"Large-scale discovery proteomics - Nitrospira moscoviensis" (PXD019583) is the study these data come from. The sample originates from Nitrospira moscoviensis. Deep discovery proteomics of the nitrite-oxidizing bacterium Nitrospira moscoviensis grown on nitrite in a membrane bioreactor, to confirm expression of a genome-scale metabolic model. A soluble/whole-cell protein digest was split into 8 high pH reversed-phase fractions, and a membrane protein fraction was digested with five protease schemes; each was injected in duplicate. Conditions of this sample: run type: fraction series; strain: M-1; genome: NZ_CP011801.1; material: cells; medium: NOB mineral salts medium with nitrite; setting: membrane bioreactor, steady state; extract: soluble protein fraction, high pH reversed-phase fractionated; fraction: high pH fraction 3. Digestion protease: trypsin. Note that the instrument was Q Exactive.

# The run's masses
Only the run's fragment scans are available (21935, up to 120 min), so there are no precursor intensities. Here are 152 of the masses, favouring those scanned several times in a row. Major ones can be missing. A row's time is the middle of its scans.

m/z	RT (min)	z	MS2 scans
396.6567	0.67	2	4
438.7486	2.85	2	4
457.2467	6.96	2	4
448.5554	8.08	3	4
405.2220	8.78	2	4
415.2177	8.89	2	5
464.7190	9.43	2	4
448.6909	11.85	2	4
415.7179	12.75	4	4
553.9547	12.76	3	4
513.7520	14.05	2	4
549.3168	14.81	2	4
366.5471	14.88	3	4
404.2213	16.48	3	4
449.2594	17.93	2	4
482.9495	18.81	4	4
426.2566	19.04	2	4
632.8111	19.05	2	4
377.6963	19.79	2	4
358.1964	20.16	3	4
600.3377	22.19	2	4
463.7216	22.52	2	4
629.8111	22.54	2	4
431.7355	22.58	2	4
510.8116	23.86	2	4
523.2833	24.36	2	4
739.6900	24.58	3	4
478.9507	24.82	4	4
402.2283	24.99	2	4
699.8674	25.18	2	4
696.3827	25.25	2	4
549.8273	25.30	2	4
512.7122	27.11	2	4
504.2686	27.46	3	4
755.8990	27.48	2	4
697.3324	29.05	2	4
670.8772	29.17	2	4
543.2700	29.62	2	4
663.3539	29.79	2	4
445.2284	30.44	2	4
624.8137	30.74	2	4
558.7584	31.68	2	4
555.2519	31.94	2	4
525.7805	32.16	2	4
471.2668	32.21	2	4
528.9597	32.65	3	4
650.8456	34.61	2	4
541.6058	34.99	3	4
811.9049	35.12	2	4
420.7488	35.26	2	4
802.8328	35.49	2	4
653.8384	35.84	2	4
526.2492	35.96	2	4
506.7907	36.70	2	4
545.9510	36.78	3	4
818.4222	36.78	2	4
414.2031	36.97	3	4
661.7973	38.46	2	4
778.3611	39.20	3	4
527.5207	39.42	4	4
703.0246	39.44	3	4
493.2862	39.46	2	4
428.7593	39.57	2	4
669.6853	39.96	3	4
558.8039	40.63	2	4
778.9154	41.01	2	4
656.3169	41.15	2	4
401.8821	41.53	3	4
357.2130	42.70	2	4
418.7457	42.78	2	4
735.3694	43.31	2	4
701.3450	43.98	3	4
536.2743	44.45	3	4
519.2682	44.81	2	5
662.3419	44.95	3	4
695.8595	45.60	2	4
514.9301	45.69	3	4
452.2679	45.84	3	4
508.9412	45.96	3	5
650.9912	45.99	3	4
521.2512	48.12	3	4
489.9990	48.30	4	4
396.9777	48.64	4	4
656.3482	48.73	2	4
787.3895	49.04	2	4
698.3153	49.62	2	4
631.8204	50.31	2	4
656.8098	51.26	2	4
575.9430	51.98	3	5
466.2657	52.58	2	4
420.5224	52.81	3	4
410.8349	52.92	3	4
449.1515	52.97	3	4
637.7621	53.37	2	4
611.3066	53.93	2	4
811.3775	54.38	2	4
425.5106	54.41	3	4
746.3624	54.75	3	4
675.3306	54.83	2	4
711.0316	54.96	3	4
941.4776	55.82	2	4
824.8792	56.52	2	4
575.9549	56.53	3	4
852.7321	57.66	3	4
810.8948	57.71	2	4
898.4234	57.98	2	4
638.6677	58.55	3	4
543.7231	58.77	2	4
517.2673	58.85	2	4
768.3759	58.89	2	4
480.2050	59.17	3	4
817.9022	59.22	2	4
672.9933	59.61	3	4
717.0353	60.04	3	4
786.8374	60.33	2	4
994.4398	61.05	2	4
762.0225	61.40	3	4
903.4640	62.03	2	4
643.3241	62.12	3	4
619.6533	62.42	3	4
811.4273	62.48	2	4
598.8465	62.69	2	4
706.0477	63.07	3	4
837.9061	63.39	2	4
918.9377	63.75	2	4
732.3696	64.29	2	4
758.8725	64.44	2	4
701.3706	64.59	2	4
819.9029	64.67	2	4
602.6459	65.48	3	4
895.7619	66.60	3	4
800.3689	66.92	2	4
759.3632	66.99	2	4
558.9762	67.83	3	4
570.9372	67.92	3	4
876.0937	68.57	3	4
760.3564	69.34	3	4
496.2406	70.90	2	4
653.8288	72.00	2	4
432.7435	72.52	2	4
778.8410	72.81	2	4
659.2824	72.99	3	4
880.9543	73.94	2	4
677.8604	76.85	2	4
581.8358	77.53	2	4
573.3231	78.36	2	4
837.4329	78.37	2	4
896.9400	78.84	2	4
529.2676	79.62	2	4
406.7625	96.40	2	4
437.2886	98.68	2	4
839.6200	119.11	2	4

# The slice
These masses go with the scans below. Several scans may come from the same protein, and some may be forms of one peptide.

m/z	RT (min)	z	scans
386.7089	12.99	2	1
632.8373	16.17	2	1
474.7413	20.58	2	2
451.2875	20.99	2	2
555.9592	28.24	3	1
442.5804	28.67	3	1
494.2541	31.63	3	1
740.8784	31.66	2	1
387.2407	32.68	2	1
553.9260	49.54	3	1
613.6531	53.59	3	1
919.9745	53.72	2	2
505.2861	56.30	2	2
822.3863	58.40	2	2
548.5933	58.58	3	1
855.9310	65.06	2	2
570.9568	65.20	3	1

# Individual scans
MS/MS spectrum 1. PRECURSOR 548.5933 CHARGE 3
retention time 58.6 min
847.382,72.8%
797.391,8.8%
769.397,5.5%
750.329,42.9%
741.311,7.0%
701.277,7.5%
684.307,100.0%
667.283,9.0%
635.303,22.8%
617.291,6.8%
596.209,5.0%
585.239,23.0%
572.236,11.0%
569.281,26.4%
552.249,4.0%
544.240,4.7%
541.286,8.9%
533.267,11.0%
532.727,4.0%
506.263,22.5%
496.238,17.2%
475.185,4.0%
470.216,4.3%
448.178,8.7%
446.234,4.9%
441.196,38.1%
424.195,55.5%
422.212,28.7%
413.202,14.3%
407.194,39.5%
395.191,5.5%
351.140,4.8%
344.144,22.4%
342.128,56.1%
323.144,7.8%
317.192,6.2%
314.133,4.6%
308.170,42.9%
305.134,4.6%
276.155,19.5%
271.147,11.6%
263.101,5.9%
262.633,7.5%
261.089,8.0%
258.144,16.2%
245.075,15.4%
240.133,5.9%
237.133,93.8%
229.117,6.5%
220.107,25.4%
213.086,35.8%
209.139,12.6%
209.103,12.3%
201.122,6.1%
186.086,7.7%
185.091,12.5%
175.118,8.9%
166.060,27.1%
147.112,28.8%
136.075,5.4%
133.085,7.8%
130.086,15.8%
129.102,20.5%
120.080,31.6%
Top hit: VHANFDIPDEVMEK (confident)
Annotation: 684.31 b6; 237.13 b2; 847.38 y7; 342.13 internal-PDE; 424.20 y7(2+); 308.17 b3; 750.33 y6; 407.19 y3; 441.20 internal-DIPD; 213.09 internal-PD; 120.08 imm F; 147.11 y1; 422.21 b4; 569.28 b5; 635.30 y5; 506.26 y4; 344.14 internal-DEV; 129.10 y1-18; 276.16 y2; 496.24 b9-18(2+); 258.14 y2-18; 130.09 y1-17; 245.08 internal-DE; 209.14 a2; 185.09 internal-PD-28; 209.10 internal-HA; 572.24 internal-PDEVM; 667.28 b6-17; 541.29 a5; 797.39 b7; 448.18 internal-ANFD; 261.09 internal-ME; 323.14 internal-HAN; 186.09 internal-AN; 701.28 internal-PDEVME; 617.29 y5-18; 229.12 internal-DI; 201.12 internal-DI-28; 263.10 internal-FD; 769.40 a7; 475.19 internal-DEVM; 552.25 b5-17

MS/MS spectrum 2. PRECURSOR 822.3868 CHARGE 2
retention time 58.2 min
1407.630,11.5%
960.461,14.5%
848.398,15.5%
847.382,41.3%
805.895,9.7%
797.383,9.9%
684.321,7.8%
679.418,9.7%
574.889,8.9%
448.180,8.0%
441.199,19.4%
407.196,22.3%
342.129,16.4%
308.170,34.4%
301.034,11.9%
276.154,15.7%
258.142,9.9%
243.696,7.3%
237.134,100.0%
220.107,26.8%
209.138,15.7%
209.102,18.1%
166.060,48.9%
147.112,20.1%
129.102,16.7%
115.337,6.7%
The same neutral mass as scan 1, in a different charge state and at about the same time. Shared peaks include scan 1's b2, b3, b6, b7, y1, y2, y3 and y7.
Top hit: VHANFDIPDEVMEK (confident)
Annotation: 237.13 b2; 847.38 y7; 308.17 b3; 407.20 y3; 147.11 y1; 441.20 internal-DIPD; 209.10 internal-HA; 129.10 y1-18; 342.13 internal-PDE; 276.15 y2; 209.14 a2; 960.46 y8; 1407.63 y12; 797.38 b7; 258.14 y2-18; 448.18 internal-ANFD; 684.32 b6

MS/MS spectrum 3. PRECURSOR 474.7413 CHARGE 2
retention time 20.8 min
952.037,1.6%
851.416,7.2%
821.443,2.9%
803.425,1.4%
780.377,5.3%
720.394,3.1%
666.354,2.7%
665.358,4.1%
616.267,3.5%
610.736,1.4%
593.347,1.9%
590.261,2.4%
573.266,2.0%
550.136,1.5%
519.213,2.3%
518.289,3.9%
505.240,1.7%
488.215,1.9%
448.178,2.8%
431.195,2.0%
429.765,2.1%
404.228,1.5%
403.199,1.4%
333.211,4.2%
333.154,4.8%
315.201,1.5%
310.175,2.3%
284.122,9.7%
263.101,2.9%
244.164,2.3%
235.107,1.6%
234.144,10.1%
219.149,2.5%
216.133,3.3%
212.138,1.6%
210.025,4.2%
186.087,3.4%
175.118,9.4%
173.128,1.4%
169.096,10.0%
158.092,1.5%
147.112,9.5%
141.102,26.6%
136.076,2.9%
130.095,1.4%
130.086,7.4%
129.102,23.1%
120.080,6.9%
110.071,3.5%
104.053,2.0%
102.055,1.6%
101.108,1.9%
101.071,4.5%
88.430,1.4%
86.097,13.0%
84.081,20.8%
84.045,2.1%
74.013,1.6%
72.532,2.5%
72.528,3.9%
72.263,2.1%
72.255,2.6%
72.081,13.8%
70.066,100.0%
Top hit: PADFGQVSK (confident)
Annotation: 70.07 imm P; 141.10 a2; 129.10 y1-18; 84.08 imm K-17; 72.08 imm V; 234.14 y2; 169.10 b2; 284.12 b3; 147.11 y1; 130.09 y1-17; 851.42 y8; 120.08 imm F; 780.38 y7; 333.15 internal-FGQ; 101.07 imm Q; 333.21 y3; 665.36 y6; 518.29 y5; 616.27 b6; 186.09 internal-GQ; 216.13 y2-18; 263.10 internal-DF; 448.18 internal-DFGQ; 84.05 imm Q-17; 431.20 b4; 488.22 b5; 101.11 imm K; 235.11 internal-DF-28; 315.20 y3-18; 158.09 internal-GQ-28; 403.20 a4

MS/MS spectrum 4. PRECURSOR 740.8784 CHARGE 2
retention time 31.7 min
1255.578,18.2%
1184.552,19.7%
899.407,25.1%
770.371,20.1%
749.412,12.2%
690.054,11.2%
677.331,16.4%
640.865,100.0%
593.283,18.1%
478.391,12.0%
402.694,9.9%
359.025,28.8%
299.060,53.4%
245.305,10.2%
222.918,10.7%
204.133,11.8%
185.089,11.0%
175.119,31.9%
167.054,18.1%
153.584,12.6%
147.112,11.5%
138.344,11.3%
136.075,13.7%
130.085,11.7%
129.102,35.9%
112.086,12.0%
Top hit: KPAWVEHDLTER (probable)
Annotation: 175.12 y1; 899.41 y7; 770.37 y6; 1184.55 y9; 112.09 imm R-17

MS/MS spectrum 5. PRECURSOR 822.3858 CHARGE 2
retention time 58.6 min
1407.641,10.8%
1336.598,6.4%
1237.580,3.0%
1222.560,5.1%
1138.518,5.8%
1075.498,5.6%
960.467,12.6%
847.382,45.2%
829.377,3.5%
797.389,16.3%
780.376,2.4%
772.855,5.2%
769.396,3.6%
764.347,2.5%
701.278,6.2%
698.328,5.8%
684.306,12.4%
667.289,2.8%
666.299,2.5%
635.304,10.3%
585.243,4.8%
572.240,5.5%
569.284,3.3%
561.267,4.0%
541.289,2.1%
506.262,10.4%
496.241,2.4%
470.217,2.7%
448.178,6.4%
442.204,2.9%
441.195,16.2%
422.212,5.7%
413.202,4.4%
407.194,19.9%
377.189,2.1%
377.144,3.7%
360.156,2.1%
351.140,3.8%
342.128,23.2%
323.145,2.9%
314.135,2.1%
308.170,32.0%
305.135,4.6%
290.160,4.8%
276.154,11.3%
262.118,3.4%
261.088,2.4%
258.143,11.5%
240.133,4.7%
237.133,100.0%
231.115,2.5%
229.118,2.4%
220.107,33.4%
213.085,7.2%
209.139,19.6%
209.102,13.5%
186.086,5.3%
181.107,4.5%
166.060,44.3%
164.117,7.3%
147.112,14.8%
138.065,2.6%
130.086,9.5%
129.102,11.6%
The same neutral mass as scan 1, at another charge and at about the same time. The peaks in common include that scan's b6, b7, y1, y2, y3, y4, y5 and y7.
Top hit: VHANFDIPDEVMEK (confident)
Annotation: 237.13 b2; 847.38 y7; 308.17 b3; 342.13 internal-PDE; 407.19 y3; 209.14 a2; 797.39 b7; 441.20 internal-DIPD; 147.11 y1; 209.10 internal-HA; 960.47 y8; 684.31 b6; 129.10 y1-18; 258.14 y2-18; 276.15 y2; 1407.64 y12; 506.26 y4; 635.30 y5; 130.09 y1-17; 213.09 internal-PD; 448.18 internal-ANFD; 1336.60 y11; 701.28 internal-PDEVME; 1138.52 b10; 422.21 b4; 1075.50 y9; 572.24 internal-PDEVM; 186.09 internal-AN; 772.86 y13(2+); 1222.56 y10; 290.16 b3-18; 181.11 internal-HA-28; 377.14 internal-NFD; 769.40 a7; 829.38 y7-18; 262.12 internal-NF; 569.28 b5; 1237.58 b11; 323.15 internal-HAN; 764.35 y13-17(2+); 666.30 b6-18; 231.12 internal-VM; 229.12 internal-DI; 261.09 internal-ME; 360.16 internal-EVM; 541.29 a5

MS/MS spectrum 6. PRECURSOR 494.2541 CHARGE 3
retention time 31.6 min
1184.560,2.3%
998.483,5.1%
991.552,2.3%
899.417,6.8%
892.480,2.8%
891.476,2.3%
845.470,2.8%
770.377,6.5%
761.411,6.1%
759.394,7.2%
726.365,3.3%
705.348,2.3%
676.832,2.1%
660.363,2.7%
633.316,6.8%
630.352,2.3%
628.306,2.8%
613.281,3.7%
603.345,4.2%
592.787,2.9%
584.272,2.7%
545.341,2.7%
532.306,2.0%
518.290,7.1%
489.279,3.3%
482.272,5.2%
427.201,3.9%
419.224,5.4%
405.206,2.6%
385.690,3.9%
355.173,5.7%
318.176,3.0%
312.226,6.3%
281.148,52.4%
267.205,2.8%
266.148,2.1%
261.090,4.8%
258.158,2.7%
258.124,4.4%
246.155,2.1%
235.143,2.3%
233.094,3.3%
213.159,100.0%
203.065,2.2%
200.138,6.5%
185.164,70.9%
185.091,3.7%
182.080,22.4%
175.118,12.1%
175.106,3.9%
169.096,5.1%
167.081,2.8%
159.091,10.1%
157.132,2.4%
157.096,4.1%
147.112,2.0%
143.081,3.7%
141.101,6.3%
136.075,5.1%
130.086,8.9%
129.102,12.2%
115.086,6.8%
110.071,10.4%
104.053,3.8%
Same neutral mass as scan 4, at another charge and at about the same time. The peaks in common include that scan's y1, y6, y7 and y9.
Top hit: KPAWVEHDLTER (confident)
Annotation: 175.12 y1; 110.07 imm H; 159.09 imm W; 518.29 y4; 899.42 y7; 633.32 y5; 770.38 y6; 998.48 y8; 385.69 y6(2+); 592.79 y9(2+); 628.31 y10(2+); 584.27 y9-17(2+); 405.21 y3; 1184.56 y9; 676.83 y11(2+)

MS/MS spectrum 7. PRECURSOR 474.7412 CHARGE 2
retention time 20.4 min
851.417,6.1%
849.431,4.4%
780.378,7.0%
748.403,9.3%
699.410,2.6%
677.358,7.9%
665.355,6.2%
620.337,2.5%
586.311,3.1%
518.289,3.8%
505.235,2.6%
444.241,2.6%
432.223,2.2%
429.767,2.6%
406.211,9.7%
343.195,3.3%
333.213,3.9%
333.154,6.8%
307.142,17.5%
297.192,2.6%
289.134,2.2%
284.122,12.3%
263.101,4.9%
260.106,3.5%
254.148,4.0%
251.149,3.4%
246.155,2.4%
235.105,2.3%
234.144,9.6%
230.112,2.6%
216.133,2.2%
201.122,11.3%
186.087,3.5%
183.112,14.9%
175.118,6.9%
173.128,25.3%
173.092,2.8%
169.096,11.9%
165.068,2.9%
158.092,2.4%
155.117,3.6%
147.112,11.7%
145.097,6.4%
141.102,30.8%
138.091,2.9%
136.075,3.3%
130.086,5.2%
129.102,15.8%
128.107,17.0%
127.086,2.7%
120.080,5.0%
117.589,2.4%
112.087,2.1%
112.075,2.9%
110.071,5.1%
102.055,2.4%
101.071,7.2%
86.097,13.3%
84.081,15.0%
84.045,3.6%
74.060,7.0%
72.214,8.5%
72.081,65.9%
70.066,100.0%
Same precursor as scan 3 and at about the same time. Shared peaks include that scan's b3, y1, y2, y3, y5, y6, y7 and y8.
Top hit: PADFGQVSK (confident)
Annotation: 70.07 imm P; 72.08 imm V; 141.10 a2; 129.10 y1-18; 84.08 imm K-17; 284.12 b3; 169.10 b2; 147.11 y1; 234.14 y2; 101.07 imm Q; 780.38 y7; 333.15 internal-FGQ; 665.36 y6; 851.42 y8; 130.09 y1-17; 120.08 imm F; 263.10 internal-DF; 333.21 y3; 518.29 y5; 84.05 imm Q-17; 186.09 internal-GQ; 444.24 y4-17; 158.09 internal-GQ-28; 235.11 internal-DF-28; 216.13 y2-18; 432.22 internal-FGQV

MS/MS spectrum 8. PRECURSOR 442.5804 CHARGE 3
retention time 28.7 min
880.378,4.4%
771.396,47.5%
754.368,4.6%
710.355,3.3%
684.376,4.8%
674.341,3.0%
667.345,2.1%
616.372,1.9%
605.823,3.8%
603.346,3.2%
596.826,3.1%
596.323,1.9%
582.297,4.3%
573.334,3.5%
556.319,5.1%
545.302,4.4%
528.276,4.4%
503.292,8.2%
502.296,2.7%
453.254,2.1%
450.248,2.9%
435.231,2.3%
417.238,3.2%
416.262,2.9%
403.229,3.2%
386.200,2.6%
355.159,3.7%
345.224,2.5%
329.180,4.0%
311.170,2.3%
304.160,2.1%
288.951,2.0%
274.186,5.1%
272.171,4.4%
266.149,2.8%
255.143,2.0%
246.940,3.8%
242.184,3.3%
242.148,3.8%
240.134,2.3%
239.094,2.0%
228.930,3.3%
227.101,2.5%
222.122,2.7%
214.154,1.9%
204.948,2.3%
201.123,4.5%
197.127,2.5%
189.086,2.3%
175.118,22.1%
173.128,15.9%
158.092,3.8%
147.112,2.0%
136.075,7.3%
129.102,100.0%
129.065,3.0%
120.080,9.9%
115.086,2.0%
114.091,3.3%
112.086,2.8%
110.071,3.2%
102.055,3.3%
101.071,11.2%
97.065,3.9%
Top hit: RPAAGEQLSALGR (probable)
Annotation: 175.12 y1; 101.07 imm Q; 503.29 y5; 528.28 y11-17(2+); 582.30 b6; 158.09 y1-17; 102.06 imm E; 710.36 b7; 416.26 y4; 112.09 imm R-17; 345.22 y3; 453.25 b5; 616.37 y6

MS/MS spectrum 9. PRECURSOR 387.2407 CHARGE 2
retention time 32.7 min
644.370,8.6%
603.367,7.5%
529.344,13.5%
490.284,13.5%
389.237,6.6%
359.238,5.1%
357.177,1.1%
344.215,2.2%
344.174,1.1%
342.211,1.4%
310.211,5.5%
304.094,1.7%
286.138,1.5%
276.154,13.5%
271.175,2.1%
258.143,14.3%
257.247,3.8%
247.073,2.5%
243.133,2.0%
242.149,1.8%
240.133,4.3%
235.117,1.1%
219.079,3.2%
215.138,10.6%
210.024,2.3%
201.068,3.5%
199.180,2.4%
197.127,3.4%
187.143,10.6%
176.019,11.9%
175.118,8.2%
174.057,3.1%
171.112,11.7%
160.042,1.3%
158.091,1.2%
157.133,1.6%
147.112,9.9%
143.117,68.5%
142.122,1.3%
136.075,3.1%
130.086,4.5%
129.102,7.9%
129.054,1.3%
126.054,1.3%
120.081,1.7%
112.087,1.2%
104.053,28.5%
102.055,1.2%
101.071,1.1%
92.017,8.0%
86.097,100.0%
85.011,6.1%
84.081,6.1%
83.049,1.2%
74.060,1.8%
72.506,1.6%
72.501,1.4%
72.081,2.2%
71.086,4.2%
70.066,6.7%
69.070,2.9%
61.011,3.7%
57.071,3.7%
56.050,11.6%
Top hit: GLITIEK (confident)
Annotation: 86.10 imm L/I; 143.12 a2; 258.14 y2-18; 490.28 y4; 276.15 y2; 171.11 b2; 187.14 internal-IT-28; 215.14 internal-IT; 147.11 y1; 129.10 y1-18; 603.37 y5; 389.24 y3; 84.08 imm K-17; 130.09 y1-17; 197.13 internal-IT-18; 243.13 internal-IE; 74.06 imm T; 102.06 imm E
Apparently also in the isolation window: MDGLAIR [z=2] - 175.12 y1; 247.07 b2; 304.09 b3; 359.24 y3; 529.34 y5; 644.37 y6

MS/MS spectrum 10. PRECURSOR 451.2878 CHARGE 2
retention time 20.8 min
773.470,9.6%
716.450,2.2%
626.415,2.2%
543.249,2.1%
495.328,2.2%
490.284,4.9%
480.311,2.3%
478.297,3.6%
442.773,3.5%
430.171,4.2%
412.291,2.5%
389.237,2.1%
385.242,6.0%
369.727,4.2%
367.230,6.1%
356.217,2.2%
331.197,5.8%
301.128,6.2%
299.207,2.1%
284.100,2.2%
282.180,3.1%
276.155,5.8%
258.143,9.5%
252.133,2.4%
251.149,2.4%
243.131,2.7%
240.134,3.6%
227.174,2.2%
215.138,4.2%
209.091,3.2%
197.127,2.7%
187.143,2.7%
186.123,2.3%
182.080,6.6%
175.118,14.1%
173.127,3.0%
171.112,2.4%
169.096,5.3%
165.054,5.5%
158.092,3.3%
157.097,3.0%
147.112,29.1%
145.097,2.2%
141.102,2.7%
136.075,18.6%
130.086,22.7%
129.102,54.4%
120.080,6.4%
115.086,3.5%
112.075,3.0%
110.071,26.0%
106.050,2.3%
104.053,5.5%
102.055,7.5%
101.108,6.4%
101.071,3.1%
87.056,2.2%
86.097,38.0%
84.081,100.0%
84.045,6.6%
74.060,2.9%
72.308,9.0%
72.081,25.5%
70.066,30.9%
Against scan 9, this peptide measures about 128.09 Da heavier. The peaks in common include scan 9's y1, y2, y3 and y4. Shifted by that mass: that scan's b2 to 299.21 (b3 here).
Top hit: KGLITIEK (confident)
Annotation: 84.08 imm K-17; 129.10 y1-18; 86.10 imm L/I; 147.11 y1; 130.09 y1-17; 773.47 y7; 258.14 y2-18; 102.06 imm E; 84.05 imm E-18; 101.11 a1; 385.24 internal-GLIT; 276.16 y2; 169.10 b2-17; 490.28 y4; 369.73 b7-17(2+); 442.77 p-17(2+); 282.18 b3-17; 74.06 imm T; 412.29 b4; 186.12 b2; 626.42 b6; 495.33 b5-18; 716.45 y6; 299.21 b3; 389.24 y3

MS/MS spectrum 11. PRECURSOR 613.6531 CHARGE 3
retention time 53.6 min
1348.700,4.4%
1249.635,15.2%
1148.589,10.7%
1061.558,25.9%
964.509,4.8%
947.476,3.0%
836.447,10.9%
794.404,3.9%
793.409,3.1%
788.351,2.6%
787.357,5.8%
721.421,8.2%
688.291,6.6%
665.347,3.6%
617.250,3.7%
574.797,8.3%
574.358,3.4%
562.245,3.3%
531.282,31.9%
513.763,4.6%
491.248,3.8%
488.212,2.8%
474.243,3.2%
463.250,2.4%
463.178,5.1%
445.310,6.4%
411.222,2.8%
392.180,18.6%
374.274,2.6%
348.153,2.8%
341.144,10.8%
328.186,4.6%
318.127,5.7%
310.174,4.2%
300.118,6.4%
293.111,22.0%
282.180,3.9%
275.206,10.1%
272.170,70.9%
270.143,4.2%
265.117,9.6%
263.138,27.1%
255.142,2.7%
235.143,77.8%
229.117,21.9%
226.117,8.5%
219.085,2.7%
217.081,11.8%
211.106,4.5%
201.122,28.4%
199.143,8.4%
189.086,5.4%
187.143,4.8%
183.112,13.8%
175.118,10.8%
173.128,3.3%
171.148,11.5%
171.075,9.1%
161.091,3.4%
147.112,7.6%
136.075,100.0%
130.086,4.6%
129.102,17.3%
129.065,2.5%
Top hit: VYEVVTSPQDFEAVKK (confident)
Annotation: 136.08 imm Y; 235.14 a2; 531.28 y9(2+); 201.12 internal-VT; 263.14 b2; 1061.56 y9; 293.11 internal-YE; 229.12 internal-EV; 392.18 b3; 129.10 y1-18; 1249.64 y11; 183.11 internal-VT-18; 171.15 internal-VV-28; 836.45 y7; 341.14 internal-PQD; 1148.59 y10; 275.21 y2; 265.12 internal-YE-28; 171.08 internal-TS-18; 226.12 internal-PQ; 199.14 internal-VV; 574.80 y10(2+); 721.42 y6; 147.11 y1; 688.29 internal-PQDFEA; 445.31 y4; 189.09 internal-TS; 463.18 internal-DFEA; 964.51 y8; 130.09 y1-17; 328.19 internal-EVV; 211.11 internal-EV-18; 1348.70 y12; 310.17 internal-EVV-18; 491.25 b4; 617.25 internal-PQDFE; 574.36 y5; 161.09 internal-TS-28; 173.13 internal-VT-28; 474.24 y8-17(2+); 947.48 y8-17; 488.21 internal-PQDF; 348.15 internal-FEA; 374.27 y3; 463.25 a4

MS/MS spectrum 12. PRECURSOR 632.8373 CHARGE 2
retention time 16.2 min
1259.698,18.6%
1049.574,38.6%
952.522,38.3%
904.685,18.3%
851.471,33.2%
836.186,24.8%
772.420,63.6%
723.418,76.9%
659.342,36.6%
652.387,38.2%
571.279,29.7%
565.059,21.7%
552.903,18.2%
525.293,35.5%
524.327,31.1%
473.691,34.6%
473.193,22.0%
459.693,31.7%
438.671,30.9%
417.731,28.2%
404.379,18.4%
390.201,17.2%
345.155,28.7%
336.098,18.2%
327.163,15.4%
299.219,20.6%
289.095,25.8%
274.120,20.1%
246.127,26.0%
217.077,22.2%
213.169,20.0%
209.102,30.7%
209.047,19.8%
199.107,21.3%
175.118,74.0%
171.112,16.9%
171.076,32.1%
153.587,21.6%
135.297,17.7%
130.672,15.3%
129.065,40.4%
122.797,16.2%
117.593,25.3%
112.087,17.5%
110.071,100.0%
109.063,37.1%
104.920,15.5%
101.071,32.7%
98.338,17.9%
Top hit: GASPTQAQHVIR (confident)
Annotation: 110.07 imm H; 723.42 y6; 175.12 y1; 129.07 b2; 1049.57 y9; 952.52 y8; 652.39 y5; 525.29 y9(2+); 851.47 y7; 101.07 a2; 524.33 y4; 417.73 y7-17(2+); 112.09 imm R-17; 327.16 internal-PTQ

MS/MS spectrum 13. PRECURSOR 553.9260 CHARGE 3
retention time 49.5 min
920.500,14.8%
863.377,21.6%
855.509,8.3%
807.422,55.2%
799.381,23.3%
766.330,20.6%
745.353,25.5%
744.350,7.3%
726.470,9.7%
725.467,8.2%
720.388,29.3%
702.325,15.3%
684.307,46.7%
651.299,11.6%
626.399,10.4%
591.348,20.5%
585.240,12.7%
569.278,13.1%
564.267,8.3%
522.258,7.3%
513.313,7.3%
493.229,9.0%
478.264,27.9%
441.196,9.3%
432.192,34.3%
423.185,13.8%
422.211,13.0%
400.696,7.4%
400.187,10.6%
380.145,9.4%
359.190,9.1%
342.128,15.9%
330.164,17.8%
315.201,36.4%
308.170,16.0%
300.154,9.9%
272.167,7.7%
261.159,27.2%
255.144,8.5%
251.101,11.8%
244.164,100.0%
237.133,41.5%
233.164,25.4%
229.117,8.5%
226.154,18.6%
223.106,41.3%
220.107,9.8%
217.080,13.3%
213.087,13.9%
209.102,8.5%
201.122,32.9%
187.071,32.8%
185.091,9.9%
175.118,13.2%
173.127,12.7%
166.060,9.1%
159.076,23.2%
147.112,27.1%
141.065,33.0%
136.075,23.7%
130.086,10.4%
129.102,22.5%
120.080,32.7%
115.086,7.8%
Relative to scan 2, the neutral mass is about 16.00 Da heavier. Recurring here: scan 2's b2, b3, b6 and y1. Moved by the same mass: that scan's y3 to 423.19, y7 to 863.38.
Top hit: VHANFDIPDEVM(+15.99)EK (confident)
Annotation: 684.31 b6; 237.13 b2; 432.19 y7(2+); 120.08 imm F; 147.11 y1; 799.38 y7-64; 129.10 y1-18; 863.38 y7; 766.33 y6; 308.17 b3; 342.13 internal-PDE; 702.33 y6-64; 423.19 y3; 569.28 b5; 422.21 b4; 651.30 y5; 130.09 y1-17; 441.20 internal-DIPD; 359.19 y3-64; 522.26 y4
Apparently also in the isolation window: ADLSEIYAPK [z=2] - 187.07 b2; 244.16 y2; 300.15 b3; 315.20 y3; 478.26 y4; 591.35 y5; 720.39 y6; 807.42 y7; 920.50 y8

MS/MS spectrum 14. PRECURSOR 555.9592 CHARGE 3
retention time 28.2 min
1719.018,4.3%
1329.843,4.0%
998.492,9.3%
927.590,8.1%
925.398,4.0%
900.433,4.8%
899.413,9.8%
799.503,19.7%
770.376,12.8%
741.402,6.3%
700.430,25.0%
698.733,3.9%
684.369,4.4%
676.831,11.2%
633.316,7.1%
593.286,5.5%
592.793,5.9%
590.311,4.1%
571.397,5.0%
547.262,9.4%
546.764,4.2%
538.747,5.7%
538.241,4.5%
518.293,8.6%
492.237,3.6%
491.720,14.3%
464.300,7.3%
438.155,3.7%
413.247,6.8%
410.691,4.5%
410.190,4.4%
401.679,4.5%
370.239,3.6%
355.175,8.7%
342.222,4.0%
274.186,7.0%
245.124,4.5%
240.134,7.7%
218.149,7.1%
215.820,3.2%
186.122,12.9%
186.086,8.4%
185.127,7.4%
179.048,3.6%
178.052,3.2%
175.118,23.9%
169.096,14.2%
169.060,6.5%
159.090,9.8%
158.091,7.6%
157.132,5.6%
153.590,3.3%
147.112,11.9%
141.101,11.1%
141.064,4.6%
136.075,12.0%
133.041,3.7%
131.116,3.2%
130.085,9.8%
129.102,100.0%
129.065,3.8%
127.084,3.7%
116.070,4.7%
Relative to scan 4, the neutral mass is about 185.11 Da heavier. Recurring here: scan 4's y1, y6 and y7.
Top hit: GKKPAWVEHDLTER (confident)
Annotation: 175.12 y1; 169.10 b2-17; 186.12 b2; 770.38 y6; 676.83 y11(2+); 899.41 y7; 159.09 imm W; 998.49 y8; 355.18 internal-PAW; 518.29 y4; 158.09 y1-17; 464.30 b5-18; 633.32 y5; 592.79 y9(2+)
Apparently also in the isolation window: GQKVEAIVLR [z=2] - 186.09 b2; 413.25 b4; 700.43 y6; 799.50 y7; 927.59 y8

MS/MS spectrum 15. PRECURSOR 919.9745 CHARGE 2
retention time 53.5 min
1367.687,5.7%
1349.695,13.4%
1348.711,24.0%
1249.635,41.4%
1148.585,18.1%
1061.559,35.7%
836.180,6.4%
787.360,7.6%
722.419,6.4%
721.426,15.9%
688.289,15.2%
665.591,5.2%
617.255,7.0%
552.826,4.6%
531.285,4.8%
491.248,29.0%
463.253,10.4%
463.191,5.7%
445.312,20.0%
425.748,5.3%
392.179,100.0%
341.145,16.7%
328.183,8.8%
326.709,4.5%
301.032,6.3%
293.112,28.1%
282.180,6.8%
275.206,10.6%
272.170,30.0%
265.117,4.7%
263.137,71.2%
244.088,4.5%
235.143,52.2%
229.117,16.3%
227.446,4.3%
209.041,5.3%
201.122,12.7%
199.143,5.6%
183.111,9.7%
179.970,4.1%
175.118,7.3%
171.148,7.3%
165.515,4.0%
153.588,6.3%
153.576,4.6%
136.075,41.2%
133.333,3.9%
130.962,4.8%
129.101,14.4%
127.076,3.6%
Same neutral mass as scan 11, at another charge and at about the same time. The peaks in common include that scan's y2, y4, y6, y9, y9(2+), y10, y11 and y12.
Top hit: VYEVVTSPQDFEAVKK (confident)
Annotation: 392.18 b3; 263.14 b2; 235.14 a2; 1249.64 y11; 136.08 imm Y; 1061.56 y9; 491.25 b4; 293.11 internal-YE; 1348.71 y12; 445.31 y4; 1148.59 y10; 341.15 internal-PQD; 229.12 internal-EV; 721.43 y6; 688.29 internal-PQDFEA; 129.10 y1-18; 201.12 internal-VT; 275.21 y2; 463.25 a4; 183.11 internal-VT-18; 328.18 internal-EVV; 171.15 internal-VV-28; 617.26 internal-PQDFE; 199.14 internal-VV; 531.29 y9(2+); 265.12 internal-YE-28

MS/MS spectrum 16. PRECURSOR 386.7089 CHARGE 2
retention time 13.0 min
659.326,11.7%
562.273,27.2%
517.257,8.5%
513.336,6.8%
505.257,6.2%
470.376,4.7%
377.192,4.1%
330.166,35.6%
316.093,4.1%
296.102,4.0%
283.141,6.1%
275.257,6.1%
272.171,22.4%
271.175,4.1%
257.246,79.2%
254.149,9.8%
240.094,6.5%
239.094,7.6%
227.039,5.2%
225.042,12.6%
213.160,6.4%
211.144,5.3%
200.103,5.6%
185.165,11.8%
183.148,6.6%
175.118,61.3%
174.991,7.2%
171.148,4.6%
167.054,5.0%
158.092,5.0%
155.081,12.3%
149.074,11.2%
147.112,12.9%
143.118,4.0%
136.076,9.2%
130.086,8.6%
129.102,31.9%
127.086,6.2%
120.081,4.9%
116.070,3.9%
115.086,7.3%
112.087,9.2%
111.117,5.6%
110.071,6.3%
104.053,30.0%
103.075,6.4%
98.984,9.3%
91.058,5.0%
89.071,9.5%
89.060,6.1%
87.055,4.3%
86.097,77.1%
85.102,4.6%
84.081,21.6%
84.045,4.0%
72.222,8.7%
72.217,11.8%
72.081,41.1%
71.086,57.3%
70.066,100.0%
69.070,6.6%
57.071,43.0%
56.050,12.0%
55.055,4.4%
Top hit: IPGQMAR (probable)
Annotation: 70.07 imm P; 86.10 imm L/I; 175.12 y1; 330.17 y6(2+); 104.05 imm M; 562.27 y5; 659.33 y6; 112.09 imm R-17; 183.15 a2; 505.26 y4; 283.14 internal-PGQ; 211.14 b2; 158.09 y1-17; 377.19 y3; 84.05 imm Q-17

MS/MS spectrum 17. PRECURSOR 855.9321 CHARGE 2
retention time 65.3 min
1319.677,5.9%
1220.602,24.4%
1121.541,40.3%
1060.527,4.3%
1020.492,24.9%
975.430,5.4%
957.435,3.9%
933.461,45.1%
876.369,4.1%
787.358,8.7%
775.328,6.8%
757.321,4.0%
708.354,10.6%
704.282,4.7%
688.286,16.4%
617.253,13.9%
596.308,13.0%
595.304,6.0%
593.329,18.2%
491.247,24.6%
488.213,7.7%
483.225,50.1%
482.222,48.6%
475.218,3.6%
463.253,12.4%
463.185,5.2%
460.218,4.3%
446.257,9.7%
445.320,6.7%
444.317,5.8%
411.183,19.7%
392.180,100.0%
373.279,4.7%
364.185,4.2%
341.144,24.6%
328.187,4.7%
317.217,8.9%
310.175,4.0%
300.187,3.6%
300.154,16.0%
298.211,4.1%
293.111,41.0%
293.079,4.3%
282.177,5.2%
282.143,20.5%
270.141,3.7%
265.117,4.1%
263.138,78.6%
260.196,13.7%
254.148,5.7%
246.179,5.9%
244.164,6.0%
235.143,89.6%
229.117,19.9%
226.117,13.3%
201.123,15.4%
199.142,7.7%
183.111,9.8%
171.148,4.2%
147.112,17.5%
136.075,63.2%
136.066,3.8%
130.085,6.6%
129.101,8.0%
Relative to scan 15, this peptide measures about 128.08 Da lighter. Recurring here: that scan's b2, b3 and b4. Shifted by that mass: scan 15's y6 to 593.33 (y5 here), y9 to 933.46 (y8 here), y10 to 1020.49 (y9 here), y11 to 1121.54 (y10 here), y12 to 1220.60 (y11 here).
Top hit: VYEVVTSPQDFEAVK (confident)
Annotation: 392.18 b3; 235.14 a2; 263.14 b2; 136.08 imm Y; 933.46 y8; 293.11 internal-YE; 1121.54 y10; 1020.49 y9; 341.14 internal-PQD; 491.25 b4; 1220.60 y11; 282.14 internal-EAV-18; 229.12 internal-EV; 593.33 y5; 147.11 y1; 688.29 internal-PQDFEA; 300.15 internal-EAV; 201.12 internal-VT; 617.25 internal-PQDFE; 226.12 internal-PQ; 463.25 a4; 708.35 y6; 183.11 internal-VT-18; 446.26 y4; 317.22 y3; 129.10 y1-18; 199.14 internal-VV; 488.21 internal-PQDF; 130.09 y1-17; 246.18 y2; 1319.68 y12; 328.19 internal-EVV; 364.19 a3; 171.15 internal-VV-28; 265.12 internal-YE-28; 310.18 internal-EVV-18; 300.19 y3-17

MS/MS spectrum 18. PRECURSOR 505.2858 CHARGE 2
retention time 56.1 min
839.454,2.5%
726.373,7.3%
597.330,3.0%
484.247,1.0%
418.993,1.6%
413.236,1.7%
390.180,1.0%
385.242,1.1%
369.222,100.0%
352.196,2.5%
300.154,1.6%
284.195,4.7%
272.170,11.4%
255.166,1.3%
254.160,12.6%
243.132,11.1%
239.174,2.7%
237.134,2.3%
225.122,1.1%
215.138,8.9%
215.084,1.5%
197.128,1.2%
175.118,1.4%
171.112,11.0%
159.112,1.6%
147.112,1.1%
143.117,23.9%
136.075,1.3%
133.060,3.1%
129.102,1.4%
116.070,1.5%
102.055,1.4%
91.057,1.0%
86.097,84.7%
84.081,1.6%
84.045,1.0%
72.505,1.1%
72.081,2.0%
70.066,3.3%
Top hit: GLIELDPRP (confident)
Annotation: 369.22 y3; 86.10 imm L/I; 143.12 a2; 254.16 y2-18; 272.17 y2; 243.13 internal-IE; 171.11 b2; 215.14 internal-IE-28; 726.37 y6; 284.20 b3; 70.07 imm P; 597.33 y5; 352.20 y3-17; 839.45 y7; 413.24 b4; 116.07 y1; 102.06 imm E; 225.12 internal-IE-18; 385.24 a4; 84.05 imm E-18; 484.25 y4

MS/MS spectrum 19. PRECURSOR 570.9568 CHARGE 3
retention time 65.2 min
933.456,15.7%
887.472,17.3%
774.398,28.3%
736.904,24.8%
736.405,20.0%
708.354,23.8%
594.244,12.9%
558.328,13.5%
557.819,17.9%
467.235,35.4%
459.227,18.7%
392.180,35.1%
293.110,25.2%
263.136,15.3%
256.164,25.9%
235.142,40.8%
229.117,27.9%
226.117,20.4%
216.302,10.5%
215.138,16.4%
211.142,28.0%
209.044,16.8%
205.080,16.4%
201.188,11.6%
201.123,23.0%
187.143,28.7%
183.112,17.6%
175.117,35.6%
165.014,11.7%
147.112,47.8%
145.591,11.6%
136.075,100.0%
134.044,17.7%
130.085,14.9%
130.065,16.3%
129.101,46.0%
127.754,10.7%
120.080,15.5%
Same neutral mass as scan 17, in a different charge state and at about the same time. Shared peaks include that scan's b2, b3, y1, y6 and y8.
Top hit: VYEVVTSPQDFEAVK (probable)
Annotation: 136.08 imm Y; 147.11 y1; 129.10 y1-18; 235.14 a2; 467.24 y8(2+); 392.18 b3; 708.35 y6; 933.46 y8; 120.08 imm F; 263.14 b2; 130.09 y1-17

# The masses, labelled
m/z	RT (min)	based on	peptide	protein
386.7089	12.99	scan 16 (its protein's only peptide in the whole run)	IPGQMAR	Lipoprotein (A0A0K2G7T7) (rests on one peptide)
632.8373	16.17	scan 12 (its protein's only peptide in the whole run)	GASPTQAQHVIR	recX (rests on one peptide)
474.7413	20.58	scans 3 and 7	PADFGQVSK	Uncharacterized protein (A0A0K2GA47)
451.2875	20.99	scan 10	KGLITIEK	Probable transcriptional regulatory protein NITMOv2_0348 (A0A0K2G732)
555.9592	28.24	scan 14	GKKPAWVEHDLTER	liaR
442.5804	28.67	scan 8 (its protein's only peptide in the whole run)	RPAAGEQLSALGR	ffh (rests on one peptide)
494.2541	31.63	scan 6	KPAWVEHDLTER	liaR
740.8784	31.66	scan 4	KPAWVEHDLTER	liaR
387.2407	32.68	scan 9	GLITIEK	Probable transcriptional regulatory protein NITMOv2_0348 (A0A0K2G732)
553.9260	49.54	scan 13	VHANFDIPDEVM(+15.99)EK	Probable transcriptional regulatory protein NITMOv2_0348 (A0A0K2G732)
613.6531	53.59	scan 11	VYEVVTSPQDFEAVKK	Probable transcriptional regulatory protein NITMOv2_0348 (A0A0K2G732)
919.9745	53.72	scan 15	VYEVVTSPQDFEAVKK	Probable transcriptional regulatory protein NITMOv2_0348 (A0A0K2G732)
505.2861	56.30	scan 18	GLIELDPRP	liaR
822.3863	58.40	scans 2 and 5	VHANFDIPDEVMEK	Probable transcriptional regulatory protein NITMOv2_0348 (A0A0K2G732)
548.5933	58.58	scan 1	VHANFDIPDEVMEK	Probable transcriptional regulatory protein NITMOv2_0348 (A0A0K2G732)
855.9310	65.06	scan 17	VYEVVTSPQDFEAVK	Probable transcriptional regulatory protein NITMOv2_0348 (A0A0K2G732)
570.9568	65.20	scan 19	VYEVVTSPQDFEAVK	Probable transcriptional regulatory protein NITMOv2_0348 (A0A0K2G732)

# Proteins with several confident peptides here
- Scans 1, 2, 5, 9, 10, 11, 13, 15, 17 and 19: 5 peptides of Probable transcriptional regulatory protein NITMOv2_0348 (NITMOv2_0348, A0A0K2G732). These scans cover residues 136-143, 169-184 and 232-245 of its 252 residues.
- Scans 4, 6, 14 and 18: 3 peptides of Transcriptional regulatory protein LiaR (liaR, A0A0K2G7I0). These scans cover residues 147-160 and 215-223 of its 223 residues.